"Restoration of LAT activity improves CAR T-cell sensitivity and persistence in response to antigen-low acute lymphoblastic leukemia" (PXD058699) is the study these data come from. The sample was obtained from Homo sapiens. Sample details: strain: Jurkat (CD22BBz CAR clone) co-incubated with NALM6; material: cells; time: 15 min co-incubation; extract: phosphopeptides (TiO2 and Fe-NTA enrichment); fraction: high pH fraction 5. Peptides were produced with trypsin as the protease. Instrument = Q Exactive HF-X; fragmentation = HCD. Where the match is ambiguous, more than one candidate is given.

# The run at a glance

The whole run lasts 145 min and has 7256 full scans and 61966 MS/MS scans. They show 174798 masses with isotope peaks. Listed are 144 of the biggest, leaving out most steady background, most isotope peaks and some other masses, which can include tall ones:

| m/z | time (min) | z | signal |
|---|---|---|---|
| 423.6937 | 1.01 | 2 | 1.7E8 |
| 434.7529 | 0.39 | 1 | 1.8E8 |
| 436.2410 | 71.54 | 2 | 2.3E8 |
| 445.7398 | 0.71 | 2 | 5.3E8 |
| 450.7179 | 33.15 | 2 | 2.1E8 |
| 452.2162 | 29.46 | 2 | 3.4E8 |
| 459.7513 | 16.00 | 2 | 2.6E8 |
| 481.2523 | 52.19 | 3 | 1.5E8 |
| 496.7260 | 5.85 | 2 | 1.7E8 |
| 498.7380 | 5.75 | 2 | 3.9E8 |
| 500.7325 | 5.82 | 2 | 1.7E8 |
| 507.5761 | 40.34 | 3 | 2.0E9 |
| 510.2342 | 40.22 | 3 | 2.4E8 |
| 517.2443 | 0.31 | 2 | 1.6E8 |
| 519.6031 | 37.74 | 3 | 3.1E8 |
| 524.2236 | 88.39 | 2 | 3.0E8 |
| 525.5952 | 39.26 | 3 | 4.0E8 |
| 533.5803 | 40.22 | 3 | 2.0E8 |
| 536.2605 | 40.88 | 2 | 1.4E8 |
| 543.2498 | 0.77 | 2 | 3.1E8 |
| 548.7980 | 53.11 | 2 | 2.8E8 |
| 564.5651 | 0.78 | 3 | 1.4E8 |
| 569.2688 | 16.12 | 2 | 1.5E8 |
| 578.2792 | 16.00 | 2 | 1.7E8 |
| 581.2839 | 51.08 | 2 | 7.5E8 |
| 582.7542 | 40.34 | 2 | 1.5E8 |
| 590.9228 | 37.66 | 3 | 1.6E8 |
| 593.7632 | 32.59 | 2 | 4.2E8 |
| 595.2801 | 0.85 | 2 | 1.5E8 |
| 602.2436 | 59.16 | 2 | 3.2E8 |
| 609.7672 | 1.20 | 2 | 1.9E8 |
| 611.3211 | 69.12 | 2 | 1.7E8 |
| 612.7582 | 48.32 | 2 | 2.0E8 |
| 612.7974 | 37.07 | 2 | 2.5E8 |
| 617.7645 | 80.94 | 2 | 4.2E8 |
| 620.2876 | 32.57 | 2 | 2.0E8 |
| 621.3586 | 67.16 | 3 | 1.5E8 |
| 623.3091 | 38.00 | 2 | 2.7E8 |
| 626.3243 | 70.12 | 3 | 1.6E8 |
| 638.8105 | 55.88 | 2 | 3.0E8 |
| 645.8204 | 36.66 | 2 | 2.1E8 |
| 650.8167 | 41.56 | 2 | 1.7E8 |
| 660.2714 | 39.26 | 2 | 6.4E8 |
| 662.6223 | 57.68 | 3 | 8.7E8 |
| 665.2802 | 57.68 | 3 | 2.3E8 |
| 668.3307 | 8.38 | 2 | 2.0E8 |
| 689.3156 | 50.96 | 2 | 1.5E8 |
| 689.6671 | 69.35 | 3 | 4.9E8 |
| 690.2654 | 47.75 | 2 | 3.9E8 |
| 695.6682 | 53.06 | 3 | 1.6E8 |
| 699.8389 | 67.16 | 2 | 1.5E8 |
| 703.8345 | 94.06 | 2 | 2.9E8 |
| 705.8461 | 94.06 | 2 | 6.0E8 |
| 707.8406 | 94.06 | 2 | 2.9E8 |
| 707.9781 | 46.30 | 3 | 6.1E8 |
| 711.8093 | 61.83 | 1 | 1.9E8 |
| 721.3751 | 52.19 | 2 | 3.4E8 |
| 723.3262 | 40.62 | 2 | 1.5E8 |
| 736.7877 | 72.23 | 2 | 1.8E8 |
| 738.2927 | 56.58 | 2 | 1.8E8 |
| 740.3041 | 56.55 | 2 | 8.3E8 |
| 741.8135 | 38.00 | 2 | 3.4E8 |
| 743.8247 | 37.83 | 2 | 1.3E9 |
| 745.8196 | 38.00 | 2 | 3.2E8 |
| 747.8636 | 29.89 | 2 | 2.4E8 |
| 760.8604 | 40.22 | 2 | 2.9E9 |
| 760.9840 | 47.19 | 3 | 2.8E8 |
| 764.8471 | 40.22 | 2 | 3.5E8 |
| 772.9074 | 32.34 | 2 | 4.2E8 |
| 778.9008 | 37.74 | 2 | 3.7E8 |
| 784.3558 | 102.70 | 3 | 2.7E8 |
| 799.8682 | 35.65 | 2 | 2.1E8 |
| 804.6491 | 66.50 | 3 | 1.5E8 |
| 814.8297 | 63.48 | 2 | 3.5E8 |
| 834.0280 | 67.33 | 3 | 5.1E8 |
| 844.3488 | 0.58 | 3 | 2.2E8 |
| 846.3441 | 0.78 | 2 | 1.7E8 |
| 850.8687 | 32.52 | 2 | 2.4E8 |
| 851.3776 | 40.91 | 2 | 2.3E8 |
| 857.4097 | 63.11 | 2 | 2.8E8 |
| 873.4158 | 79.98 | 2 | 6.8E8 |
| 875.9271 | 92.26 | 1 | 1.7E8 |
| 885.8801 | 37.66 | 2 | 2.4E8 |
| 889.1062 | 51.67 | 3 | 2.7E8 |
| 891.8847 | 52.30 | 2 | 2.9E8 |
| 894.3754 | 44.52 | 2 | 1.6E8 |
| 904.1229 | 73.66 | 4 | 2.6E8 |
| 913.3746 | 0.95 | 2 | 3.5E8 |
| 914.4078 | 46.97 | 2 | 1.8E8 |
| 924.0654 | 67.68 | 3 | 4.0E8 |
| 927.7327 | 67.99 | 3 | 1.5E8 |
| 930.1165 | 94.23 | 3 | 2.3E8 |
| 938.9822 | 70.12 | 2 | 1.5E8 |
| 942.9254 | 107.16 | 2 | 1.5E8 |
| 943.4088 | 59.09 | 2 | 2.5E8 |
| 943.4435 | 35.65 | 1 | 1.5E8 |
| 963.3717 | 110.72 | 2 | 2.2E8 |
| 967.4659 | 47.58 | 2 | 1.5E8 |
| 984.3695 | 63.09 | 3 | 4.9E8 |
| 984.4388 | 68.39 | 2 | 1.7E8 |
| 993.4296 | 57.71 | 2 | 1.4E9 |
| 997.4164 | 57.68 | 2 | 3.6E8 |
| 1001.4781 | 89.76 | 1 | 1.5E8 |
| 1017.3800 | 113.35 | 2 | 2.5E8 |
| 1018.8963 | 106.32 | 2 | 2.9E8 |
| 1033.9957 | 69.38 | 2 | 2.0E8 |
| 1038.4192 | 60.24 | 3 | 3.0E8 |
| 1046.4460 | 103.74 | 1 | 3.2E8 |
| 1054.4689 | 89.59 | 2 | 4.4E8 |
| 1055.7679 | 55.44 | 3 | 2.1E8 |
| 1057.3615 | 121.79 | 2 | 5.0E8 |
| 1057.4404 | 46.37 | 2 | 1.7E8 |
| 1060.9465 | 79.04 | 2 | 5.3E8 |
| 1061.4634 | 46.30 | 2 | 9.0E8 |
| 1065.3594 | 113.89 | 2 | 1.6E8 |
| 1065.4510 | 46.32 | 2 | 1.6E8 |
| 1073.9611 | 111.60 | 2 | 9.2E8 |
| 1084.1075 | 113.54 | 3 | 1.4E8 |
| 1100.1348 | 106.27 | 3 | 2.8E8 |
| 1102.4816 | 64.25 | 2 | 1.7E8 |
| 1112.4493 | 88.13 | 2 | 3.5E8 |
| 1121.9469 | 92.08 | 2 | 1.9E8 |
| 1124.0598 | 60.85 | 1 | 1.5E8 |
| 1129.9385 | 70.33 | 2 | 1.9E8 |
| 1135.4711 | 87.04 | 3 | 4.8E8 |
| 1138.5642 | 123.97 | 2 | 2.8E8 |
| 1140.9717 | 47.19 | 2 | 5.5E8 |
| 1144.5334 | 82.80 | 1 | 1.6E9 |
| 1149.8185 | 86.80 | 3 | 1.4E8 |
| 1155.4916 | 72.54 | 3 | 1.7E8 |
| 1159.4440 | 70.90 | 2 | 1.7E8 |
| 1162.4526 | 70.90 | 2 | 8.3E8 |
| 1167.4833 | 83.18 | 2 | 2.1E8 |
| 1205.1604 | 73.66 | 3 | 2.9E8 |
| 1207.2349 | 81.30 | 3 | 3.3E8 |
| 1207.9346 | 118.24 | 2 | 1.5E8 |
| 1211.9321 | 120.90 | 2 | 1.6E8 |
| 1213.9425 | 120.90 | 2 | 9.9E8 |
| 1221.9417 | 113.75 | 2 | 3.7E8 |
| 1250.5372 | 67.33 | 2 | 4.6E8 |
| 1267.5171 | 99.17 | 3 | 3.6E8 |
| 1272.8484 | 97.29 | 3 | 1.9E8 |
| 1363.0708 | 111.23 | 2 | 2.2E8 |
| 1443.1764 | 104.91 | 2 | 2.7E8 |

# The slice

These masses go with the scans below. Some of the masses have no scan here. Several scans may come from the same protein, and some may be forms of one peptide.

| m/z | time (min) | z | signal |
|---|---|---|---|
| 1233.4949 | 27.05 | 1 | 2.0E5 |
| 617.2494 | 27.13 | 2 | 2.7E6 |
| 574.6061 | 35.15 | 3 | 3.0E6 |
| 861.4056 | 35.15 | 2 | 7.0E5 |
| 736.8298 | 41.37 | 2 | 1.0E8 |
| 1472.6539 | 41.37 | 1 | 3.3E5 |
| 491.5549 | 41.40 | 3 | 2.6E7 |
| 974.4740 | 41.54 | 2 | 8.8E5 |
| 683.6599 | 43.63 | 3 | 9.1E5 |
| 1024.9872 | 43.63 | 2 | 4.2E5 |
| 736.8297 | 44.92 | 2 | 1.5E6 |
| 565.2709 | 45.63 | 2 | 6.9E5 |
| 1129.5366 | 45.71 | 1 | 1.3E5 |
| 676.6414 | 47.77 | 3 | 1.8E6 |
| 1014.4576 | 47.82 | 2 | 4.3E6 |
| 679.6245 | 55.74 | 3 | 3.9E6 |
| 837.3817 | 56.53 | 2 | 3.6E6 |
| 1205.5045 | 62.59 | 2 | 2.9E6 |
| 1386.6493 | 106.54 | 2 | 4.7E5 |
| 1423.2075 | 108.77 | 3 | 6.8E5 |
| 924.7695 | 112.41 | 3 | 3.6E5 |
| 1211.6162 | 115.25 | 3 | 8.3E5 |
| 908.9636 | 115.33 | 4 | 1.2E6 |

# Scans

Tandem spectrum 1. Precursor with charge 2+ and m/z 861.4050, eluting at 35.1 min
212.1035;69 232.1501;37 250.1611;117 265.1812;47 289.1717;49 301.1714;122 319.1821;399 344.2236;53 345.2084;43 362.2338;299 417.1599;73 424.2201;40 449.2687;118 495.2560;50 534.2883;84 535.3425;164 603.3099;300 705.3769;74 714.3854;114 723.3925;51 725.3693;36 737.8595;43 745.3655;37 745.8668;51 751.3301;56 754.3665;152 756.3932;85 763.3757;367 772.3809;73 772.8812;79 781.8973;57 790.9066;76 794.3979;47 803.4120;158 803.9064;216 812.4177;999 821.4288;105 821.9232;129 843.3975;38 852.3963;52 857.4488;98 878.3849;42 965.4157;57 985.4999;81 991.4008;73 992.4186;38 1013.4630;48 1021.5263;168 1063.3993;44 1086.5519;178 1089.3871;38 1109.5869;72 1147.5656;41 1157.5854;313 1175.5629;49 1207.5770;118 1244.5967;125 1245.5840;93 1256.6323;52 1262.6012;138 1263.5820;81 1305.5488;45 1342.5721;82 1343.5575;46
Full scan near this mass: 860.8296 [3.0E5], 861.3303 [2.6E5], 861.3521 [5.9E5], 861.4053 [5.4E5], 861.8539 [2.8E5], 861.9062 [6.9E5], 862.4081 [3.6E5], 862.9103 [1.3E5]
Match: SR(+6)FHS(ph)PSTTWSPNK(+4)
Estimated confidence: near certain, 99%
Matched peaks:
232.1501	b2-H2O
250.1611	b2
265.1812	y2
344.2236	y3-H2O
345.2084	y3-NH3
362.2338	y3
449.2687	y4
534.2883	b4
603.3099	b5-H3PO4
812.4177	p-H3PO4 2+
852.3963	p-H2O 2+
1021.5263	y9
1175.5629	b10-H3PO4
1262.6012	b11-H3PO4
1342.5721	b11-H2O
1343.5575	b11-NH3

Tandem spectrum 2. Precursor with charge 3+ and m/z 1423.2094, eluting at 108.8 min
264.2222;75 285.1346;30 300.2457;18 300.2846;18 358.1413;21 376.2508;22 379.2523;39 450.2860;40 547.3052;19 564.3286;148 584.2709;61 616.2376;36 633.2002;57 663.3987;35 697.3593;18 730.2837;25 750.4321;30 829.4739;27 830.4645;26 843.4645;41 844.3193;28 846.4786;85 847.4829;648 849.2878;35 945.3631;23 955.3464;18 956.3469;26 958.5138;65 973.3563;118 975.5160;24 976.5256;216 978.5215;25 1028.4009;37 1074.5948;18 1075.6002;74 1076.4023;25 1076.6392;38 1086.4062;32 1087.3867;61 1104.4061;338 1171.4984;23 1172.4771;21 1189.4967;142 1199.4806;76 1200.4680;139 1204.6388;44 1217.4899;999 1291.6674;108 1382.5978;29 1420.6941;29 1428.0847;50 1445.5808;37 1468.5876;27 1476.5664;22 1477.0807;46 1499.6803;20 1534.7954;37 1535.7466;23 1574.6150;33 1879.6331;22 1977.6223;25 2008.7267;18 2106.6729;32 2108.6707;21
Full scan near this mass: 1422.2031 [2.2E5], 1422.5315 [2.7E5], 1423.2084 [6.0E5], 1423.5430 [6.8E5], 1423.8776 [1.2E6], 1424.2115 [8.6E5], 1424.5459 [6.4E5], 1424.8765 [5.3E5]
Match: HFSEDNNEMIPMEC(cam)DS(ph)FC(cam)S(ph)DQNESEVEPSVNADLK(+4)
Estimated confidence: near certain, 98%
Matched peaks:
264.2222	y2
285.1346	b2
358.1413	int. PME
379.2523	y3
450.2860	y4
547.3052	y5-NH3
564.3286	y5
584.2709	int. PSVNAD
616.2376	b5
633.2002	int. PMEC(cam)D
663.3987	y6
730.2837	b6
750.4321	y7
829.4739	y8-H2O
830.4645	y8-NH3
844.3193	b7
847.4829	y8
955.3464	b8-H2O
956.3469	b8-NH3
958.5138	y9-H2O
973.3563	b8
976.5256	y9
1075.6002	y10
1086.4062	b9-H2O
1087.3867	b9-NH3
1104.4061	b9
1189.4967	a10
1199.4806	b10-H2O
1200.4680	b10-NH3
1204.6388	y11
1217.4899	b10
1291.6674	y12
1445.5808	b12
1477.0807	y25-H3PO4 2+
1574.6150	b13

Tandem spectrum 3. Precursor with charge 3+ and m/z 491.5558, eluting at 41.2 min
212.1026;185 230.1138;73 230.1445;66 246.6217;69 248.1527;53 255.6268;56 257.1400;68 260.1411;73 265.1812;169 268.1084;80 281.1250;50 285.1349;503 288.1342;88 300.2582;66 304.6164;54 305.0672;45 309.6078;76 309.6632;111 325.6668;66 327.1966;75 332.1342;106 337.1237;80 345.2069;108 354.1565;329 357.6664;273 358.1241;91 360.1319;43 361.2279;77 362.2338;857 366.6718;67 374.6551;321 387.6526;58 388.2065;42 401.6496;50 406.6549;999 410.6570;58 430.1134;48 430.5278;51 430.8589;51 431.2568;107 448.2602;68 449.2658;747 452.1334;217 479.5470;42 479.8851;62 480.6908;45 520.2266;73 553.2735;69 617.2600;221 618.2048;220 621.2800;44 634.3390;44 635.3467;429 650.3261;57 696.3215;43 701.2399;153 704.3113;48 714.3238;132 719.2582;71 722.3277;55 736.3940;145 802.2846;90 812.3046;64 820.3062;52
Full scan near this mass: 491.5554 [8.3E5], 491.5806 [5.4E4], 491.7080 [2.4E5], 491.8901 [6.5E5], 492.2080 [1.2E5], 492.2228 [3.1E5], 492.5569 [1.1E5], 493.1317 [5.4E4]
Relative to scan 1, the neutral mass is about 249.15 Da lighter. Recurring here: that scan's y2, y3 and y4. Moved by the same mass: scan 1's b4 to 285.1349 (b2 here).
Match: FHS(ph)PSTTWSPNK(+4)
Estimated confidence: near certain, 98%
Matched peaks:
212.1026	int. PN
248.1527	y2-NH3
257.1400	a2
260.1411	int. TW-CO
265.1812	y2
285.1349	b2
288.1342	int. TW
305.0672	int. HS(ph)
309.6078	b5-H2O 2+
309.6632	y5-NH3 2+
345.2069	y3-NH3
354.1565	b3-H3PO4
360.1319	b6-H2O 2+
362.2338	y3
410.6570	b7-H2O 2+
431.2568	y4-H2O
449.2658	y4
452.1334	b3
618.2048	b5-H2O
635.3467	y5
719.2582	b6-H2O
736.3940	y6
820.3062	b7-H2O

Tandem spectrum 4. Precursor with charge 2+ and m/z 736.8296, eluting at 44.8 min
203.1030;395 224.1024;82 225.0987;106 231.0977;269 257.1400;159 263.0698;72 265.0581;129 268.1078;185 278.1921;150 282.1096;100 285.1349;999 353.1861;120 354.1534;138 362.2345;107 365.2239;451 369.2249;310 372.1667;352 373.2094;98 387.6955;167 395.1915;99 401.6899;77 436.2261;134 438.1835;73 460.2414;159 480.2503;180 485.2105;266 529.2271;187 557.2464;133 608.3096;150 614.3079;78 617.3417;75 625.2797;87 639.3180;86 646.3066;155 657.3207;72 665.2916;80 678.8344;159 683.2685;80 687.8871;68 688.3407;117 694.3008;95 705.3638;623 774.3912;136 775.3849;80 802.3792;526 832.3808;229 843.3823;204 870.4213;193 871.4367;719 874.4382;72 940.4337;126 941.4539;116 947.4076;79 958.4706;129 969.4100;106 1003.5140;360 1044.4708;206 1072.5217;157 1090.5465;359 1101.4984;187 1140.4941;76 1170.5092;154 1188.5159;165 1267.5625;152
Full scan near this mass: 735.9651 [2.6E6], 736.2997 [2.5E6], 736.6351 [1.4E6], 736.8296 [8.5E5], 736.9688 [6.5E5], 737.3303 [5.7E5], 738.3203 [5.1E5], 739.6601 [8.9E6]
Match: FHSPSTTWS(ph)PNK(+4)
Estimated confidence: likely, 80%
Alternative assignments: FHSPS(ph)TTWSPNK(+4) (long shot, 5%); FHSPSTT(ph)WSPNK(+4) (long shot, 5%); FHSPST(ph)TWSPNK(+4) (long shot, 5%)
The fragments leave the site open.
Matched peaks, assuming the first:
257.1400	a2
285.1349	b2
354.1534	b3-H2O
362.2345	y3
372.1667	b3
529.2271	y4
614.3079	y11-H3PO4 2+
617.3417	y5-H3PO4
1003.5140	y9-H3PO4
1090.5465	y10-H3PO4
1101.4984	y9
1170.5092	y10-H2O
1188.5159	y10

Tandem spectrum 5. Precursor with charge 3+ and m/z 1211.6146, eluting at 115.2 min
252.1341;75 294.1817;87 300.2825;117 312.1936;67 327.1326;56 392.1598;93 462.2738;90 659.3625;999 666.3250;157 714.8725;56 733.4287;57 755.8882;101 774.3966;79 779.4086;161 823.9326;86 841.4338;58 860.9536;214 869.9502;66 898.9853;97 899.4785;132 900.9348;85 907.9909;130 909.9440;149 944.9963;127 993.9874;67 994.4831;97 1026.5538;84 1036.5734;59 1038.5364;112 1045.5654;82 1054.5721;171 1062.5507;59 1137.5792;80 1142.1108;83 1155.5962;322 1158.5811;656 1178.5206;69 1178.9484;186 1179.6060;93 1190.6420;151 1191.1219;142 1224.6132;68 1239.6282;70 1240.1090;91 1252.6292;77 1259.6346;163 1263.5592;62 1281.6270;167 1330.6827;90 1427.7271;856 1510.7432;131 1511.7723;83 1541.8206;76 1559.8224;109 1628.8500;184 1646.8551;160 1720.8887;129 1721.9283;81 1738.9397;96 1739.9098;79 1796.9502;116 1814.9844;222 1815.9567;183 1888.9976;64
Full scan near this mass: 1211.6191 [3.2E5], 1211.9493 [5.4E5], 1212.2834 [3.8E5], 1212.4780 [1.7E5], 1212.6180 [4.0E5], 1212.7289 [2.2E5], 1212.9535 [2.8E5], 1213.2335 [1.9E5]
Match: ESQLAHIK(+4)DEPPPLSPAPLT(ph)PATPSSLDPFFSR(+6)
Estimated confidence: very likely, 90%
Matched peaks:
327.1326	b3-H2O
392.1598	int. PLT(ph)
659.3625	y5
666.3250	b6
714.8725	b13-H2O 2+
755.8882	y14-H3PO4 2+
774.3966	y6
779.4086	b7
823.9326	b15 2+
860.9536	y16-H3PO4 2+
898.9853	b17-H2O 2+
899.4785	b17-NH3 2+
900.9348	y16-H2O 2+
907.9909	b17 2+
909.9440	y16 2+
944.9963	y18-H3PO4 2+
993.9874	y18 2+
994.4831	y18 2+ 13C
1026.5538	b9
1054.5721	b20-H3PO4 2+
1137.5792	b10-H2O
1142.1108	y22-H3PO4 2+
1155.5962	b10
1158.5811	y10
1178.9484	p-H3PO4 3+
1190.6420	y23-H3PO4 2+
1239.6282	y23 2+
1252.6292	b11
1259.6346	y11
1330.6827	y12
1427.7271	y13
1510.7432	y14-H3PO4
1541.8206	b14-H2O
1559.8224	b14
1628.8500	b15-H2O
1646.8551	b15
1720.8887	y16-H3PO4
1796.9502	b17-H2O
1814.9844	b17
1888.9976	y18-H3PO4

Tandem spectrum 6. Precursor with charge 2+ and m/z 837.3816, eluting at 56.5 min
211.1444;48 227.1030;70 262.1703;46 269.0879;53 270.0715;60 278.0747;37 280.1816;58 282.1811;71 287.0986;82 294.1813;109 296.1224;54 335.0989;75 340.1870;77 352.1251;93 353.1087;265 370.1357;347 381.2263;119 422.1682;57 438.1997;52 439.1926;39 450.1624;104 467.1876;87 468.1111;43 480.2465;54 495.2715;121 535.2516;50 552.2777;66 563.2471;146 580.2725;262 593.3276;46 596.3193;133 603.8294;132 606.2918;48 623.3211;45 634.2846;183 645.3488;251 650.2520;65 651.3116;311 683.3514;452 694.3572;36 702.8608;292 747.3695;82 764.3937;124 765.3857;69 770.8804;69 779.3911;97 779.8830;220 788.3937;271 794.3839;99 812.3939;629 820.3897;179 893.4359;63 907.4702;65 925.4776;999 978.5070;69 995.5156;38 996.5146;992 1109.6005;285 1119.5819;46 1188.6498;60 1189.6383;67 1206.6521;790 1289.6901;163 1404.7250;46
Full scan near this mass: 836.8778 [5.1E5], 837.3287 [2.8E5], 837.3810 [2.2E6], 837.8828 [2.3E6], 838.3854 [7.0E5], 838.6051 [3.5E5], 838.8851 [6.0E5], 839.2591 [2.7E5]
Match: GNDT(ph)PLALESTNTEK(+4)
Estimated confidence: near certain, 99%
Matched peaks:
211.1444	int. PL
262.1703	y2-H2O
269.0879	b3-H2O
270.0715	b3-NH3
280.1816	y2
282.1811	int. PLA
287.0986	b3
370.1357	b4-H3PO4
381.2263	y3
467.1876	b5-H3PO4
468.1111	b4
495.2715	y4
580.2725	b6-H3PO4
596.3193	y5
603.8294	y11 2+
645.3488	y12-H3PO4 2+
651.3116	b7-H3PO4
683.3514	y6
702.8608	y13-H3PO4 2+
764.3937	b8-H3PO4
788.3937	p-H3PO4 2+
794.3839	y7-H2O
812.3939	y7
893.4359	b9-H3PO4
907.4702	y8-H2O
925.4776	y8
978.5070	y9-H2O
996.5146	y9
1109.6005	y10
1188.6498	y11-H2O
1206.6521	y11
1289.6901	y12-H3PO4
1404.7250	y13-H3PO4

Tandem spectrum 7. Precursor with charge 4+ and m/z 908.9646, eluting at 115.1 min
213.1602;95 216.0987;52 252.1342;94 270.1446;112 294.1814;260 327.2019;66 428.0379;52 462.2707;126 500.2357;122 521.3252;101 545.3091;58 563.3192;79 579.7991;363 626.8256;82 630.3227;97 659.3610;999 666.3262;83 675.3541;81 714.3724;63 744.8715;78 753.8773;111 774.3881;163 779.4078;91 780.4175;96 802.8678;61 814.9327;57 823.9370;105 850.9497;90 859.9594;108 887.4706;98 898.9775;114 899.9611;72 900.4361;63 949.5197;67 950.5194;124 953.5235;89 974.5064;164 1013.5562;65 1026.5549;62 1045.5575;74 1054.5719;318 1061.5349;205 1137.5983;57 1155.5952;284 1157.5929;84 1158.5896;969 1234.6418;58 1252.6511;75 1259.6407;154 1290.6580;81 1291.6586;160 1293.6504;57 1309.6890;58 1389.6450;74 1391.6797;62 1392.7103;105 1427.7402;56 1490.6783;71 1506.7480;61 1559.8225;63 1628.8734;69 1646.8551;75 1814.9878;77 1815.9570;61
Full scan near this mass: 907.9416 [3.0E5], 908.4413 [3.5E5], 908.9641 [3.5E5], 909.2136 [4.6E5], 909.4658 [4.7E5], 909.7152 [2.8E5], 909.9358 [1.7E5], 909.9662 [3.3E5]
The same neutral mass as scan 5, at another charge and at about the same time. A modification may sit on another residue here, which would move the fragments between the two sites. Recurring here: that scan's b10, b11, b14, y5, y6, y10, y11 and y13.
Match: ESQLAHIK(+4)DEPPPLS(ph)PAPLTPATPSSLDPFFSR(+6)
Estimated confidence: likely, 75%
Alternative assignments: ESQLAHIK(+4)DEPPPLSPAPLT(ph)PATPSSLDPFFSR(+6) (long shot, 25%)
The fragments leave the site open.
Matched peaks, assuming the first:
216.0987	int. SQ
252.1342	int. TPA-H2O
270.1446	int. TPA
500.2357	int. PSSLD
579.7991	y10 2+
626.8256	b11 2+
630.3227	y11 2+
659.3610	y5
666.3262	b6
675.3541	b12 2+
714.3724	y13 2+
774.3881	y6
779.4078	b7
780.4175	b14 2+
814.9327	b15-H3PO4 2+
887.4706	y7
898.9775	b17-H3PO4 2+
974.5064	y8
1026.5549	b9
1054.5719	b20-H3PO4 2+
1061.5349	y9
1137.5983	b10-H2O
1155.5952	b10
1158.5896	y10
1234.6418	b11-H2O
1252.6511	b11
1259.6407	y11
1427.7402	y13
1559.8225	b14
1628.8734	b15-H3PO4

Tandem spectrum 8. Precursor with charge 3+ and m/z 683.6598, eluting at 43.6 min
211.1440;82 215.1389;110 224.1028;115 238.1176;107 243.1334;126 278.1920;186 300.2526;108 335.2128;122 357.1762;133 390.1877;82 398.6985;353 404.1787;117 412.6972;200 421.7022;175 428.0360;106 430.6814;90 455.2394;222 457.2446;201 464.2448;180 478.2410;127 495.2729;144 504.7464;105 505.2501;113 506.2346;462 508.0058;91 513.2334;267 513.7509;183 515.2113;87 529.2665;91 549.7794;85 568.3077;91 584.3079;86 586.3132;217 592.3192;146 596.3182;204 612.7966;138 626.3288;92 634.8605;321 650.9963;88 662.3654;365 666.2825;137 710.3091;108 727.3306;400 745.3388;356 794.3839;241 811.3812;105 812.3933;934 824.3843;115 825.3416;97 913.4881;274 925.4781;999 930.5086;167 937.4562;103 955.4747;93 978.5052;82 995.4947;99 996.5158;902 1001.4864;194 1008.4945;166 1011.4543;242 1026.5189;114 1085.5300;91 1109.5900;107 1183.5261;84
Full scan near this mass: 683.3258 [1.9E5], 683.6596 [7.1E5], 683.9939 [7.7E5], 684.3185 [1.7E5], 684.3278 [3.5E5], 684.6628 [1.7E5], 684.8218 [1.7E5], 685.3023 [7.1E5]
Compared with scan 6, the neutral mass is about 375.21 Da heavier. The peaks in common include that scan's y4, y5, y7, y8, y9 and y10.
Match: ENK(+4)GNDT(ph)PLALESTNTEK(+4)
Estimated confidence: very likely, 90%
Matched peaks:
211.1440	int. PL
215.1389	int. LE-CO
243.1334	int. LE
404.1787	int. STNT
421.7022	b8-H3PO4 2+
478.2410	y4-NH3
495.2729	y4
529.2665	b5-H2O
596.3182	y5
650.9963	p-H3PO4 3+
727.3306	b13 2+
745.3388	b7-H3PO4
794.3839	y7-H2O
812.3933	y7
925.4781	y8
955.4747	b9-H3PO4
978.5052	y9-H2O
996.5158	y9
1026.5189	b10-H3PO4
1109.5900	y10

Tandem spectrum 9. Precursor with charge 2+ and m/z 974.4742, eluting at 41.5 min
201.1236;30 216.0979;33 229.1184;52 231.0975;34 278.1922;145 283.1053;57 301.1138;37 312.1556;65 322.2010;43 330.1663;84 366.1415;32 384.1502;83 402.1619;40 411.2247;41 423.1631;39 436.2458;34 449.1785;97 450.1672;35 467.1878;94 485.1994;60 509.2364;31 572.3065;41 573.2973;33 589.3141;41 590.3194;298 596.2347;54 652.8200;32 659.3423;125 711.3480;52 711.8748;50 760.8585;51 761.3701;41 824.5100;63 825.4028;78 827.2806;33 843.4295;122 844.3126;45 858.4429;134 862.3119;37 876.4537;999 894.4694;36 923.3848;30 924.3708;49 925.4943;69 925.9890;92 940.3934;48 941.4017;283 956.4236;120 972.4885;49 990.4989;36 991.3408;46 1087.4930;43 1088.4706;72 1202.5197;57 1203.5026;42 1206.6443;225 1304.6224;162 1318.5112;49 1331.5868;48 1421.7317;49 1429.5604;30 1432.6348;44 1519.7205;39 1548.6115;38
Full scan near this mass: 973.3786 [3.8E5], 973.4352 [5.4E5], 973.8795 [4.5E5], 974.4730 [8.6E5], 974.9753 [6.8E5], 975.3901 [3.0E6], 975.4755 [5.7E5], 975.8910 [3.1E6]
Match: VETVSQPSES(ph)PK(+4)DTIDK(+4)
Estimated confidence: likely, 65%
Alternative assignments: VETVSQPS(ph)ESPK(+4)DTIDK(+4) (long shot, 10%); something else (long shot, 25%)
The fragments leave the site open.
Matched peaks, assuming the first:
201.1236	a2
229.1184	b2
312.1556	b3-H2O
330.1663	b3
411.2247	b4-H2O
652.8200	y11 2+
824.5100	y7
925.4943	p-H3PO4 2+
925.9890	p-H3PO4 2+ 13C
1203.5026	b11-H2O
1206.6443	y11-H3PO4
1304.6224	y11
1421.7317	y13-H3PO4
1519.7205	y13

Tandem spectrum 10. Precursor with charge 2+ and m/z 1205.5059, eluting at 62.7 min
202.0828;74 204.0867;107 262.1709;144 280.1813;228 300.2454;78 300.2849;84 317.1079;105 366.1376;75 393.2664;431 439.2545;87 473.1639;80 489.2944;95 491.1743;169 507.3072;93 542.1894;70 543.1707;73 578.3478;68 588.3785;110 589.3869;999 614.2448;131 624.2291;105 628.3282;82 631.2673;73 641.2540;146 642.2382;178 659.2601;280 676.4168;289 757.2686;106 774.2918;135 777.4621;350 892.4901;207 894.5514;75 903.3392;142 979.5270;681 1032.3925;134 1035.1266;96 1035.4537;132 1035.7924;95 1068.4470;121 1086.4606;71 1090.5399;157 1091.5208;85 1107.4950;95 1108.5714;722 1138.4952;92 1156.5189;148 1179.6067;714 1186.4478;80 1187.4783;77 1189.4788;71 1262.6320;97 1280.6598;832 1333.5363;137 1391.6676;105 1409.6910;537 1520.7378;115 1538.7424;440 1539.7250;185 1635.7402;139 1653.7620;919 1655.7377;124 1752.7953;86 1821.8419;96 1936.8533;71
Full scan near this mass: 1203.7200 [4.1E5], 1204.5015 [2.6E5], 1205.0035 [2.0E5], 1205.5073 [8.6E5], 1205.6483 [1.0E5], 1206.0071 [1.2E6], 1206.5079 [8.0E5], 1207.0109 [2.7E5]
Match: SSSNDS(ph)VDEETAESDTSPVLEK(+4)
Estimated confidence: very likely, 90%
Matched peaks:
202.0828	int. SN
262.1709	y2-H2O
280.1813	y2
317.1079	int. SND
393.2664	y3
439.2545	int. PVLE
473.1639	b5-H2O
491.1743	b5
589.3869	y5
659.2601	b7-H3PO4
676.4168	y6
774.2918	b8-H3PO4
777.4621	y7
892.4901	y8
903.3392	b9-H3PO4
979.5270	y9
1108.5714	y10
1156.5189	p-H3PO4 2+
1179.6067	y11
1262.6320	y12-H2O
1280.6598	y12
1391.6676	y13-H2O
1409.6910	y13
1520.7378	y14-H2O
1538.7424	y14
1635.7402	y15-H2O
1653.7620	y15
1821.8419	y17-H3PO4

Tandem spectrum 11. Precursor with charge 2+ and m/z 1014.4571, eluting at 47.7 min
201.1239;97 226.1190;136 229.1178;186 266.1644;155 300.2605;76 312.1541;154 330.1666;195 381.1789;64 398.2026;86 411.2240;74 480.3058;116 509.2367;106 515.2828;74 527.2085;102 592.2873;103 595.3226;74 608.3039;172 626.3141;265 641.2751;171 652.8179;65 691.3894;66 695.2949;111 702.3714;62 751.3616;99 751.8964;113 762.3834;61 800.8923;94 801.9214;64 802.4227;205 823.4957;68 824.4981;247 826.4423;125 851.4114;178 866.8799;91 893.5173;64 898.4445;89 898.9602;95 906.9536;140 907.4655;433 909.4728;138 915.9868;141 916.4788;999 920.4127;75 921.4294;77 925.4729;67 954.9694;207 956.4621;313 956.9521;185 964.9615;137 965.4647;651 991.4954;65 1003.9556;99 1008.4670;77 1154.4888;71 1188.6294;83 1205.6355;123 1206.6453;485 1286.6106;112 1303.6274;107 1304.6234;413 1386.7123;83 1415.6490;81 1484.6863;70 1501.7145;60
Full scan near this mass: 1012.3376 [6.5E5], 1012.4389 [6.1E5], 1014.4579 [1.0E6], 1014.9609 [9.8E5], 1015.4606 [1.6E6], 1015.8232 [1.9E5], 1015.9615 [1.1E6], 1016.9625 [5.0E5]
Match: VETVS(ph)QPSES(ph)PK(+4)DTIDK(+4)
Estimated confidence: near certain, 99%
Matched peaks:
201.1239	a2
226.1190	int. QP
229.1178	b2
266.1644	y2
312.1541	b3-H2O
330.1666	b3
411.2240	b4-H2O
480.3058	y4
595.3226	y5
626.3141	b6-H3PO4
652.8179	y11 2+
751.3616	y13-H3PO4 2+
800.8923	y14-H3PO4 2+
824.4981	y7
851.4114	y15-H3PO4 2+
893.5173	y8-H3PO4
965.4647	p-H3PO4 2+
991.4954	y8
1206.6453	y11-H3PO4
1286.6106	y11-H2O
1304.6234	y11
1415.6490	y12-NH3
1501.7145	y13-H3PO4

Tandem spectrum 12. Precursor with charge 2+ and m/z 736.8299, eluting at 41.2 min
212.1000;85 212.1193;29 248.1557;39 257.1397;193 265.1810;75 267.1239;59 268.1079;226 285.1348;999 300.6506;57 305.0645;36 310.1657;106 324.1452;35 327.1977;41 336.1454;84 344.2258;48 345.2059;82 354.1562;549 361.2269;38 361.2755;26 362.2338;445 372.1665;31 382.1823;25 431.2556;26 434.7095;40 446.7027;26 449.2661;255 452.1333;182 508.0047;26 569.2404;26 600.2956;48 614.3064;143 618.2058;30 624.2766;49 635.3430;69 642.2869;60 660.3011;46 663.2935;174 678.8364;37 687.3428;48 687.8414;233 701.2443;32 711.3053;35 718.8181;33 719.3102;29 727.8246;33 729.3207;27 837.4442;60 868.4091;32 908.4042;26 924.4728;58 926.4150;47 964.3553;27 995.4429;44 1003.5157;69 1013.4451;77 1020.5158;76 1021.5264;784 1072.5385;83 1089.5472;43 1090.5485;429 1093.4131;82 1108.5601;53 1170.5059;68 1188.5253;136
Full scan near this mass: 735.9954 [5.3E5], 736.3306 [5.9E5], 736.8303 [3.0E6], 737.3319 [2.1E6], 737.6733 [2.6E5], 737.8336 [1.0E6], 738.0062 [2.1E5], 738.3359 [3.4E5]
Same neutral mass as scan 3, at another charge and at about the same time. The peaks in common include that scan's b2, b3, y2, y3, y4 and y5.
Match: FHS(ph)PSTTWSPNK(+4)
Estimated confidence: near certain, 99%
Matched peaks:
248.1557	y2-NH3
257.1397	a2
265.1810	y2
267.1239	b2-H2O
285.1348	b2
305.0645	int. HS(ph)
344.2258	y3-H2O
345.2059	y3-NH3
354.1562	b3-H3PO4
362.2338	y3
431.2556	y4-H2O
449.2661	y4
452.1333	b3
614.3064	y11-H3PO4 2+
618.2058	b5-H2O
635.3430	y5
660.3011	int. PSTTWS
663.2935	y11 2+
687.8414	p-H3PO4 2+
727.8246	p-H2O 2+
837.4442	y7
924.4728	y8
926.4150	b8-H3PO4
1003.5157	y9-H2O
1013.4451	b9-H3PO4
1021.5264	y9
1090.5485	y10-H3PO4
1093.4131	b9-H2O
1170.5059	y10-H2O
1188.5253	y10

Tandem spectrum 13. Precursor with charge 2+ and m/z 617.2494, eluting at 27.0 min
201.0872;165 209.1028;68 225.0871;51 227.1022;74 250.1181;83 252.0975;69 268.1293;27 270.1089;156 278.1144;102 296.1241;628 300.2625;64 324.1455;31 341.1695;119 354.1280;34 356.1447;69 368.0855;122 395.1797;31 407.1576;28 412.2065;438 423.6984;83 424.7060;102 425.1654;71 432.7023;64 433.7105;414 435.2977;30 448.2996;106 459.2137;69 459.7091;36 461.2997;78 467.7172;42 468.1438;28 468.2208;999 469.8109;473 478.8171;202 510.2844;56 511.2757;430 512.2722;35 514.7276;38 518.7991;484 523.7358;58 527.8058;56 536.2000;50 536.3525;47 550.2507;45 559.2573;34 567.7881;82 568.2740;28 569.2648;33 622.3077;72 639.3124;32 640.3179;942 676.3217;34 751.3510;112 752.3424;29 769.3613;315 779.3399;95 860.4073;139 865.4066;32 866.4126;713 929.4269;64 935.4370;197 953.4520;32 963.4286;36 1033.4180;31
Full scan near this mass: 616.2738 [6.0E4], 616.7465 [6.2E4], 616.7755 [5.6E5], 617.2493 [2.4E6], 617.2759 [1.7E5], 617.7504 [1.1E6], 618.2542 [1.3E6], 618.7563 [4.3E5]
Match: AES(ph)PEEVAC(cam)R(+6)
Estimated confidence: near certain, 99%
Matched peaks:
201.0872	b2
227.1022	int. PE
270.1089	b3-H3PO4
324.1455	y2-NH3
341.1695	y2
356.1447	int. PEE
368.0855	b3
395.1797	y3-NH3
412.2065	y3
424.7060	y7-H2O 2+
433.7105	y7 2+
468.2208	y8-H3PO4 2+
511.2757	y4
622.3077	y5-H2O
640.3179	y5
751.3510	y6-H2O
769.3613	y6
866.4126	y7
935.4370	y8-H3PO4
1033.4180	y8

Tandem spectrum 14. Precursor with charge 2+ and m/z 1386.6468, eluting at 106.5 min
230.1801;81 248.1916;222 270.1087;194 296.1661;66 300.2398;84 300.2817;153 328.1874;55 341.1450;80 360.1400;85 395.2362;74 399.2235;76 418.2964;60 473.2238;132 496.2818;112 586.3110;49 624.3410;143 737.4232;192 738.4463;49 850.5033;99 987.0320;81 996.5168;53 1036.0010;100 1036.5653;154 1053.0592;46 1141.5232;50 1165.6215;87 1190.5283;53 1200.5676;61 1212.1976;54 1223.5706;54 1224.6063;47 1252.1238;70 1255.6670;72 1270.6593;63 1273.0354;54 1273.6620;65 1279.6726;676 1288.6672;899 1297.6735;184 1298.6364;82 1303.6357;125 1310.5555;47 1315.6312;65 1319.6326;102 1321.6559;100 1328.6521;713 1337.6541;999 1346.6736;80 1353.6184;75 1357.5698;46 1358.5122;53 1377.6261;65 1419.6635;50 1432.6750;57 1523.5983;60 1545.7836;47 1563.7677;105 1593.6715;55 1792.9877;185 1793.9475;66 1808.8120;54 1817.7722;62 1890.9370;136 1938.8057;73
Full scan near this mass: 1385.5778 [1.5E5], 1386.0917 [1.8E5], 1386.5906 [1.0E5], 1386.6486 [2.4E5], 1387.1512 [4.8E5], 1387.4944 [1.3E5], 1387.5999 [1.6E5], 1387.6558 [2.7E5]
Match: TEELIES(ph)PK(+4)LES(ph)SEGEIIQTVDR(+6)
Estimated confidence: likely, 65%
Alternative assignments: TEELIES(ph)PK(+4)LESS(ph)EGEIIQTVDR(+6) (long shot, 35%)
The fragments leave the site open.
Matched peaks, assuming the first:
296.1661	y2
360.1400	b3
395.2362	y3
473.2238	b4
496.2818	y4
586.3110	b5
624.3410	y5
737.4232	y6
850.5033	y7
1036.5653	y9
1141.5232	y19-H2O 2+
1165.6215	y10
1224.6063	b10
1255.6670	b11-H3PO4
1321.6559	y12-H3PO4
1337.6541	p-H3PO4 2+
1377.6261	p-H2O 2+
1419.6635	y12
1563.7677	y14-H3PO4
1792.9877	y16-H3PO4
1890.9370	y16

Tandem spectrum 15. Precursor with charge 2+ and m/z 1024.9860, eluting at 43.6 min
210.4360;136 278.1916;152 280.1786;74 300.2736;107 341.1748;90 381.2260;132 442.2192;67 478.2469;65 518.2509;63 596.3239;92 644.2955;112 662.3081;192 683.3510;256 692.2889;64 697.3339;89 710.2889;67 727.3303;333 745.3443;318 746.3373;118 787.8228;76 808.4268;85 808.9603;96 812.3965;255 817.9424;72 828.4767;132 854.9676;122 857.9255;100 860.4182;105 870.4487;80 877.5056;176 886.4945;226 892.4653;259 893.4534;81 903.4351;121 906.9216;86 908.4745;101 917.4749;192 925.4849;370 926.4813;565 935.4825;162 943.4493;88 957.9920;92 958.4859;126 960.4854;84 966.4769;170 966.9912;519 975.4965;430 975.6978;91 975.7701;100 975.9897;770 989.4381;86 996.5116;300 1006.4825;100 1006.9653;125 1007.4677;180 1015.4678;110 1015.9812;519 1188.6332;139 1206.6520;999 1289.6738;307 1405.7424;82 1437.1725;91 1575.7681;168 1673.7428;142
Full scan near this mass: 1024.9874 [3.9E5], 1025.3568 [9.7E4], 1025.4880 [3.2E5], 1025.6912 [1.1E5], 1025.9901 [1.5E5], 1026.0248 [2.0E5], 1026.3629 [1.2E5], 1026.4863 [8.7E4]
The same neutral mass as scan 8, at another charge and at about the same time. Recurring here: that scan's b13 2+, y5, y7, y8 and y9.
Match: ENK(+4)GNDT(ph)PLALESTNTEK(+4)
Estimated confidence: near certain, 99%
Matched peaks:
280.1786	y2
381.2260	y3
478.2469	y4-NH3
596.3239	y5
644.2955	b6-H2O
662.3081	b6
683.3510	y6
727.3303	b13 2+
745.3443	b7-H3PO4
812.3965	y7
903.4351	y16 2+
925.4849	y8
975.9897	p-H3PO4 2+
996.5116	y9
1015.9812	p-H2O 2+
1188.6332	y11-H2O
1206.6520	y11
1289.6738	y12-H3PO4
1575.7681	y15-H3PO4
1673.7428	y15

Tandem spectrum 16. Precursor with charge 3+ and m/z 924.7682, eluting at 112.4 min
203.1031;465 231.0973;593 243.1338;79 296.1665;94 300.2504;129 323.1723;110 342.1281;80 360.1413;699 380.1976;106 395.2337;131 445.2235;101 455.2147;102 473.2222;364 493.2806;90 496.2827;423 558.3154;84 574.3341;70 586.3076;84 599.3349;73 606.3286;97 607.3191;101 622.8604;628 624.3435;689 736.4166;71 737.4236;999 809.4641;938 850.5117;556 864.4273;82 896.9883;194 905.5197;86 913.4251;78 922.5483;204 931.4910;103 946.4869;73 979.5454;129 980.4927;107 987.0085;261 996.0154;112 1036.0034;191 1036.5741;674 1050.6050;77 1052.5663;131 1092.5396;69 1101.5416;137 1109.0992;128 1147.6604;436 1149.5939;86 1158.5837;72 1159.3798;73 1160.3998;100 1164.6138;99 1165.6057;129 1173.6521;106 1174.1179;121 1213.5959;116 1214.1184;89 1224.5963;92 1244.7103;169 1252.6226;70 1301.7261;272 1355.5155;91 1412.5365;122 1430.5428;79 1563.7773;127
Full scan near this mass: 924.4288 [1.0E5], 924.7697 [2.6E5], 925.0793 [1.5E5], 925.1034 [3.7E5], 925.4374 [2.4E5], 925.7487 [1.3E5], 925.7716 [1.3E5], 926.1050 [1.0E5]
Match: TEELIES(ph)PK(+4)LES(ph)SEGEIIQTVDR(+6)
Estimated confidence: likely, 65%
Alternative assignments: TEELIES(ph)PK(+4)LESS(ph)EGEIIQTVDR(+6) (long shot, 35%)
The fragments leave the site open.
Matched peaks, assuming the first:
203.1031	a2
231.0973	b2
243.1338	int. EL
296.1665	y2
342.1281	b3-H2O
360.1413	b3
395.2337	y3
455.2147	b4-H2O
473.2222	b4
496.2827	y4
558.3154	a5
586.3076	b5
606.3286	y5-H2O
607.3191	y5-NH3
624.3435	y5
737.4236	y6
850.5117	y7
896.9883	y16-H3PO4 2+
979.5454	y8
980.4927	y17-H3PO4 2+
1036.5741	y9
1101.5416	y19-H3PO4 2+
1165.6057	y10
1224.5963	b10
1252.6226	y11
1563.7773	y14-H3PO4

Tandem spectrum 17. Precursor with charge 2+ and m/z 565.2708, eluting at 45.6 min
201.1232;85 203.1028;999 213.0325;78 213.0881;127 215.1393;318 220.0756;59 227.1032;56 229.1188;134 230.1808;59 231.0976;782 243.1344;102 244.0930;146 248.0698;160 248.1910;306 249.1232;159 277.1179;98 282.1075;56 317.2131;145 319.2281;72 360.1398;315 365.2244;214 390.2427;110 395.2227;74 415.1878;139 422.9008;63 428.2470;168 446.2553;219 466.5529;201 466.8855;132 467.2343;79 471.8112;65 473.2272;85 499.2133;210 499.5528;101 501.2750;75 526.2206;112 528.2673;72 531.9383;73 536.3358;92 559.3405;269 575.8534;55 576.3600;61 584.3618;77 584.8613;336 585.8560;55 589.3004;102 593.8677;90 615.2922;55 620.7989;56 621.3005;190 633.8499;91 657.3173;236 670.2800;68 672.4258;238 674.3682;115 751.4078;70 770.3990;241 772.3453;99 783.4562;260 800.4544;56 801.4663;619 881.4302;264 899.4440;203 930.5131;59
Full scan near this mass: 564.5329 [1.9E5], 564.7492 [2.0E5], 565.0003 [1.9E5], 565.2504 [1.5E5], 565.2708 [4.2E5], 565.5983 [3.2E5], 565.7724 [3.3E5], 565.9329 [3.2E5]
Match: TEELIES(ph)PK(+4)
Estimated confidence: near certain, 99%
Matched peaks:
203.1028	a2
213.0881	b2-H2O
215.1393	int. EL-CO
230.1808	y2-H2O
231.0976	b2
243.1344	int. EL
248.1910	y2
317.2131	y3-H3PO4
360.1398	b3
415.1878	y3
446.2553	y4-H3PO4
473.2272	b4
526.2206	y4-H2O
559.3405	y5-H3PO4
657.3173	y5
672.4258	y6-H3PO4
770.3990	y6
801.4663	y7-H3PO4
881.4302	b8-H3PO4
899.4440	y7
930.5131	y8-H3PO4

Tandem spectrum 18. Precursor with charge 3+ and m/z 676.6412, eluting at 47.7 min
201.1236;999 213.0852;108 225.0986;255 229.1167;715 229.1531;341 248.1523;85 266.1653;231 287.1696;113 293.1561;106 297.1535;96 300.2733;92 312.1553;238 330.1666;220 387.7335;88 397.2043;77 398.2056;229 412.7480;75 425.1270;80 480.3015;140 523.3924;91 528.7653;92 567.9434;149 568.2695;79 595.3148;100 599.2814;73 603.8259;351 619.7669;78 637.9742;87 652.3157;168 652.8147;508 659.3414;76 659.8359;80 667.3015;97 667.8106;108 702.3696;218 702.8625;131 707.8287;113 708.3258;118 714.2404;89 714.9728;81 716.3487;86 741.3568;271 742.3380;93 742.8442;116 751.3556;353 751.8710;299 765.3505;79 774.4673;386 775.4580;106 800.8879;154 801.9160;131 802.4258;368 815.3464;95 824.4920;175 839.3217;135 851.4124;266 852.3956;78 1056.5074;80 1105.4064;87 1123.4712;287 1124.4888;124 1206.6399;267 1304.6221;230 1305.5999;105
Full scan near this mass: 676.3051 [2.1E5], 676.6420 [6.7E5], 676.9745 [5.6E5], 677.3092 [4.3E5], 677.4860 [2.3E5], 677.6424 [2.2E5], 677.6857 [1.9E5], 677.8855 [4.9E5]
Same neutral mass as scan 11, at another charge and at about the same time. Recurring here: scan 11's b2, b3, y2, y4, y5, y7, y11 and y11 2+.
Match: VETVS(ph)QPSES(ph)PK(+4)DTIDK(+4)
Estimated confidence: very likely, 85%
Alternative assignments: VETVS(ph)QPS(ph)ESPK(+4)DTIDK(+4) (long shot, 10%)
The fragments leave the site open.
Matched peaks, assuming the first:
201.1236	a2
229.1167	b2
248.1523	y2-H2O
266.1653	y2
312.1553	b3-H2O
330.1666	b3
412.7480	y7 2+
480.3015	y4
595.3148	y5
603.8259	y11-H3PO4 2+
652.8147	y11 2+
707.8287	y12-H2O 2+
708.3258	y12-NH3 2+
751.3556	y13-H3PO4 2+
800.8879	y14-H3PO4 2+
824.4920	y7
851.4124	y15-H3PO4 2+
1206.6399	y11-H3PO4
1304.6221	y11

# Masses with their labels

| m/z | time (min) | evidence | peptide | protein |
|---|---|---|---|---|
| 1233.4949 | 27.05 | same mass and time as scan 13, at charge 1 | AES(ph)PEEVAC(cam)R(+6) | HUWE1 |
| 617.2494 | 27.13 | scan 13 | AES(ph)PEEVAC(cam)R(+6) | HUWE1 |
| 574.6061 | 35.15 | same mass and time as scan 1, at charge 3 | SR(+6)FHS(ph)PSTTWSPNK(+4) | SCAF11 |
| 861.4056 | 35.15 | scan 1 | SR(+6)FHS(ph)PSTTWSPNK(+4) | SCAF11 |
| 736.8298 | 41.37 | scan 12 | FHS(ph)PSTTWSPNK(+4) | SCAF11 |
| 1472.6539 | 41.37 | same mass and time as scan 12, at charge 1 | FHS(ph)PSTTWSPNK(+4) | SCAF11 |
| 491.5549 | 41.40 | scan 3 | FHS(ph)PSTTWSPNK(+4) | SCAF11 |
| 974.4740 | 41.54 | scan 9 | VETVSQPSES(ph)PK(+4)DTIDK(+4) (uncertain) | SCAF11, if the peptide is right |
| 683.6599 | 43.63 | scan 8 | ENK(+4)GNDT(ph)PLALESTNTEK(+4) | HUWE1 |
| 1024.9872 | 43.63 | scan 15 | ENK(+4)GNDT(ph)PLALESTNTEK(+4) | HUWE1 |
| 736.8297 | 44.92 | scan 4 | FHSPSTTWS(ph)PNK(+4) (site uncertain) | SCAF11 |
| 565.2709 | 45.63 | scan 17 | TEELIES(ph)PK(+4) | SCAF11 |
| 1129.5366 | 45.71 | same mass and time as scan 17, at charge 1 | TEELIES(ph)PK(+4) | SCAF11 |
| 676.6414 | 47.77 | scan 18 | VETVS(ph)QPSES(ph)PK(+4)DTIDK(+4) (site uncertain) | SCAF11 |
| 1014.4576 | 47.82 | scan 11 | VETVS(ph)QPSES(ph)PK(+4)DTIDK(+4) | SCAF11 |
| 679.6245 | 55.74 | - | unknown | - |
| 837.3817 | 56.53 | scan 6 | GNDT(ph)PLALESTNTEK(+4) | HUWE1 |
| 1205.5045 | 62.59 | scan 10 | SSSNDS(ph)VDEETAESDTSPVLEK(+4) | SCAF11 |
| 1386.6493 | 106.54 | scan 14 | TEELIES(ph)PK(+4)LES(ph)SEGEIIQTVDR(+6) (site uncertain) | SCAF11 |
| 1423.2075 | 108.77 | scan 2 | HFSEDNNEMIPMEC(cam)DS(ph)FC(cam)S(ph)DQNESEVEPSVNADLK(+4) | SCAF11 |
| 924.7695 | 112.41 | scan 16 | TEELIES(ph)PK(+4)LES(ph)SEGEIIQTVDR(+6) (site uncertain) | SCAF11 |
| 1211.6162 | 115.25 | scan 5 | ESQLAHIK(+4)DEPPPLSPAPLT(ph)PATPSSLDPFFSR(+6) | HUWE1 |
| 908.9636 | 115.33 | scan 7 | ESQLAHIK(+4)DEPPPLS(ph)PAPLTPATPSSLDPFFSR(+6) (site uncertain) | HUWE1 |

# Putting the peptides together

- Scans 1, 2, 3, 4, 10, 11, 12, 14, 16, 17 and 18: 7 peptides of Protein SCAF11 (SCAF11, Q99590). These scans cover residues 400-421, 602-624, 708-742, 767-783 and 792-805 of its 1463 residues. Scan 9 may belong here too.
- Scans 5, 6, 7, 8, 13 and 15: 4 peptides of E3 ubiquitin-protein ligase HUWE1 (HUWE1, Q7Z6Z7). These scans cover residues 1393-1402, 1716-1733 and 3905-3937 of its 4374 residues.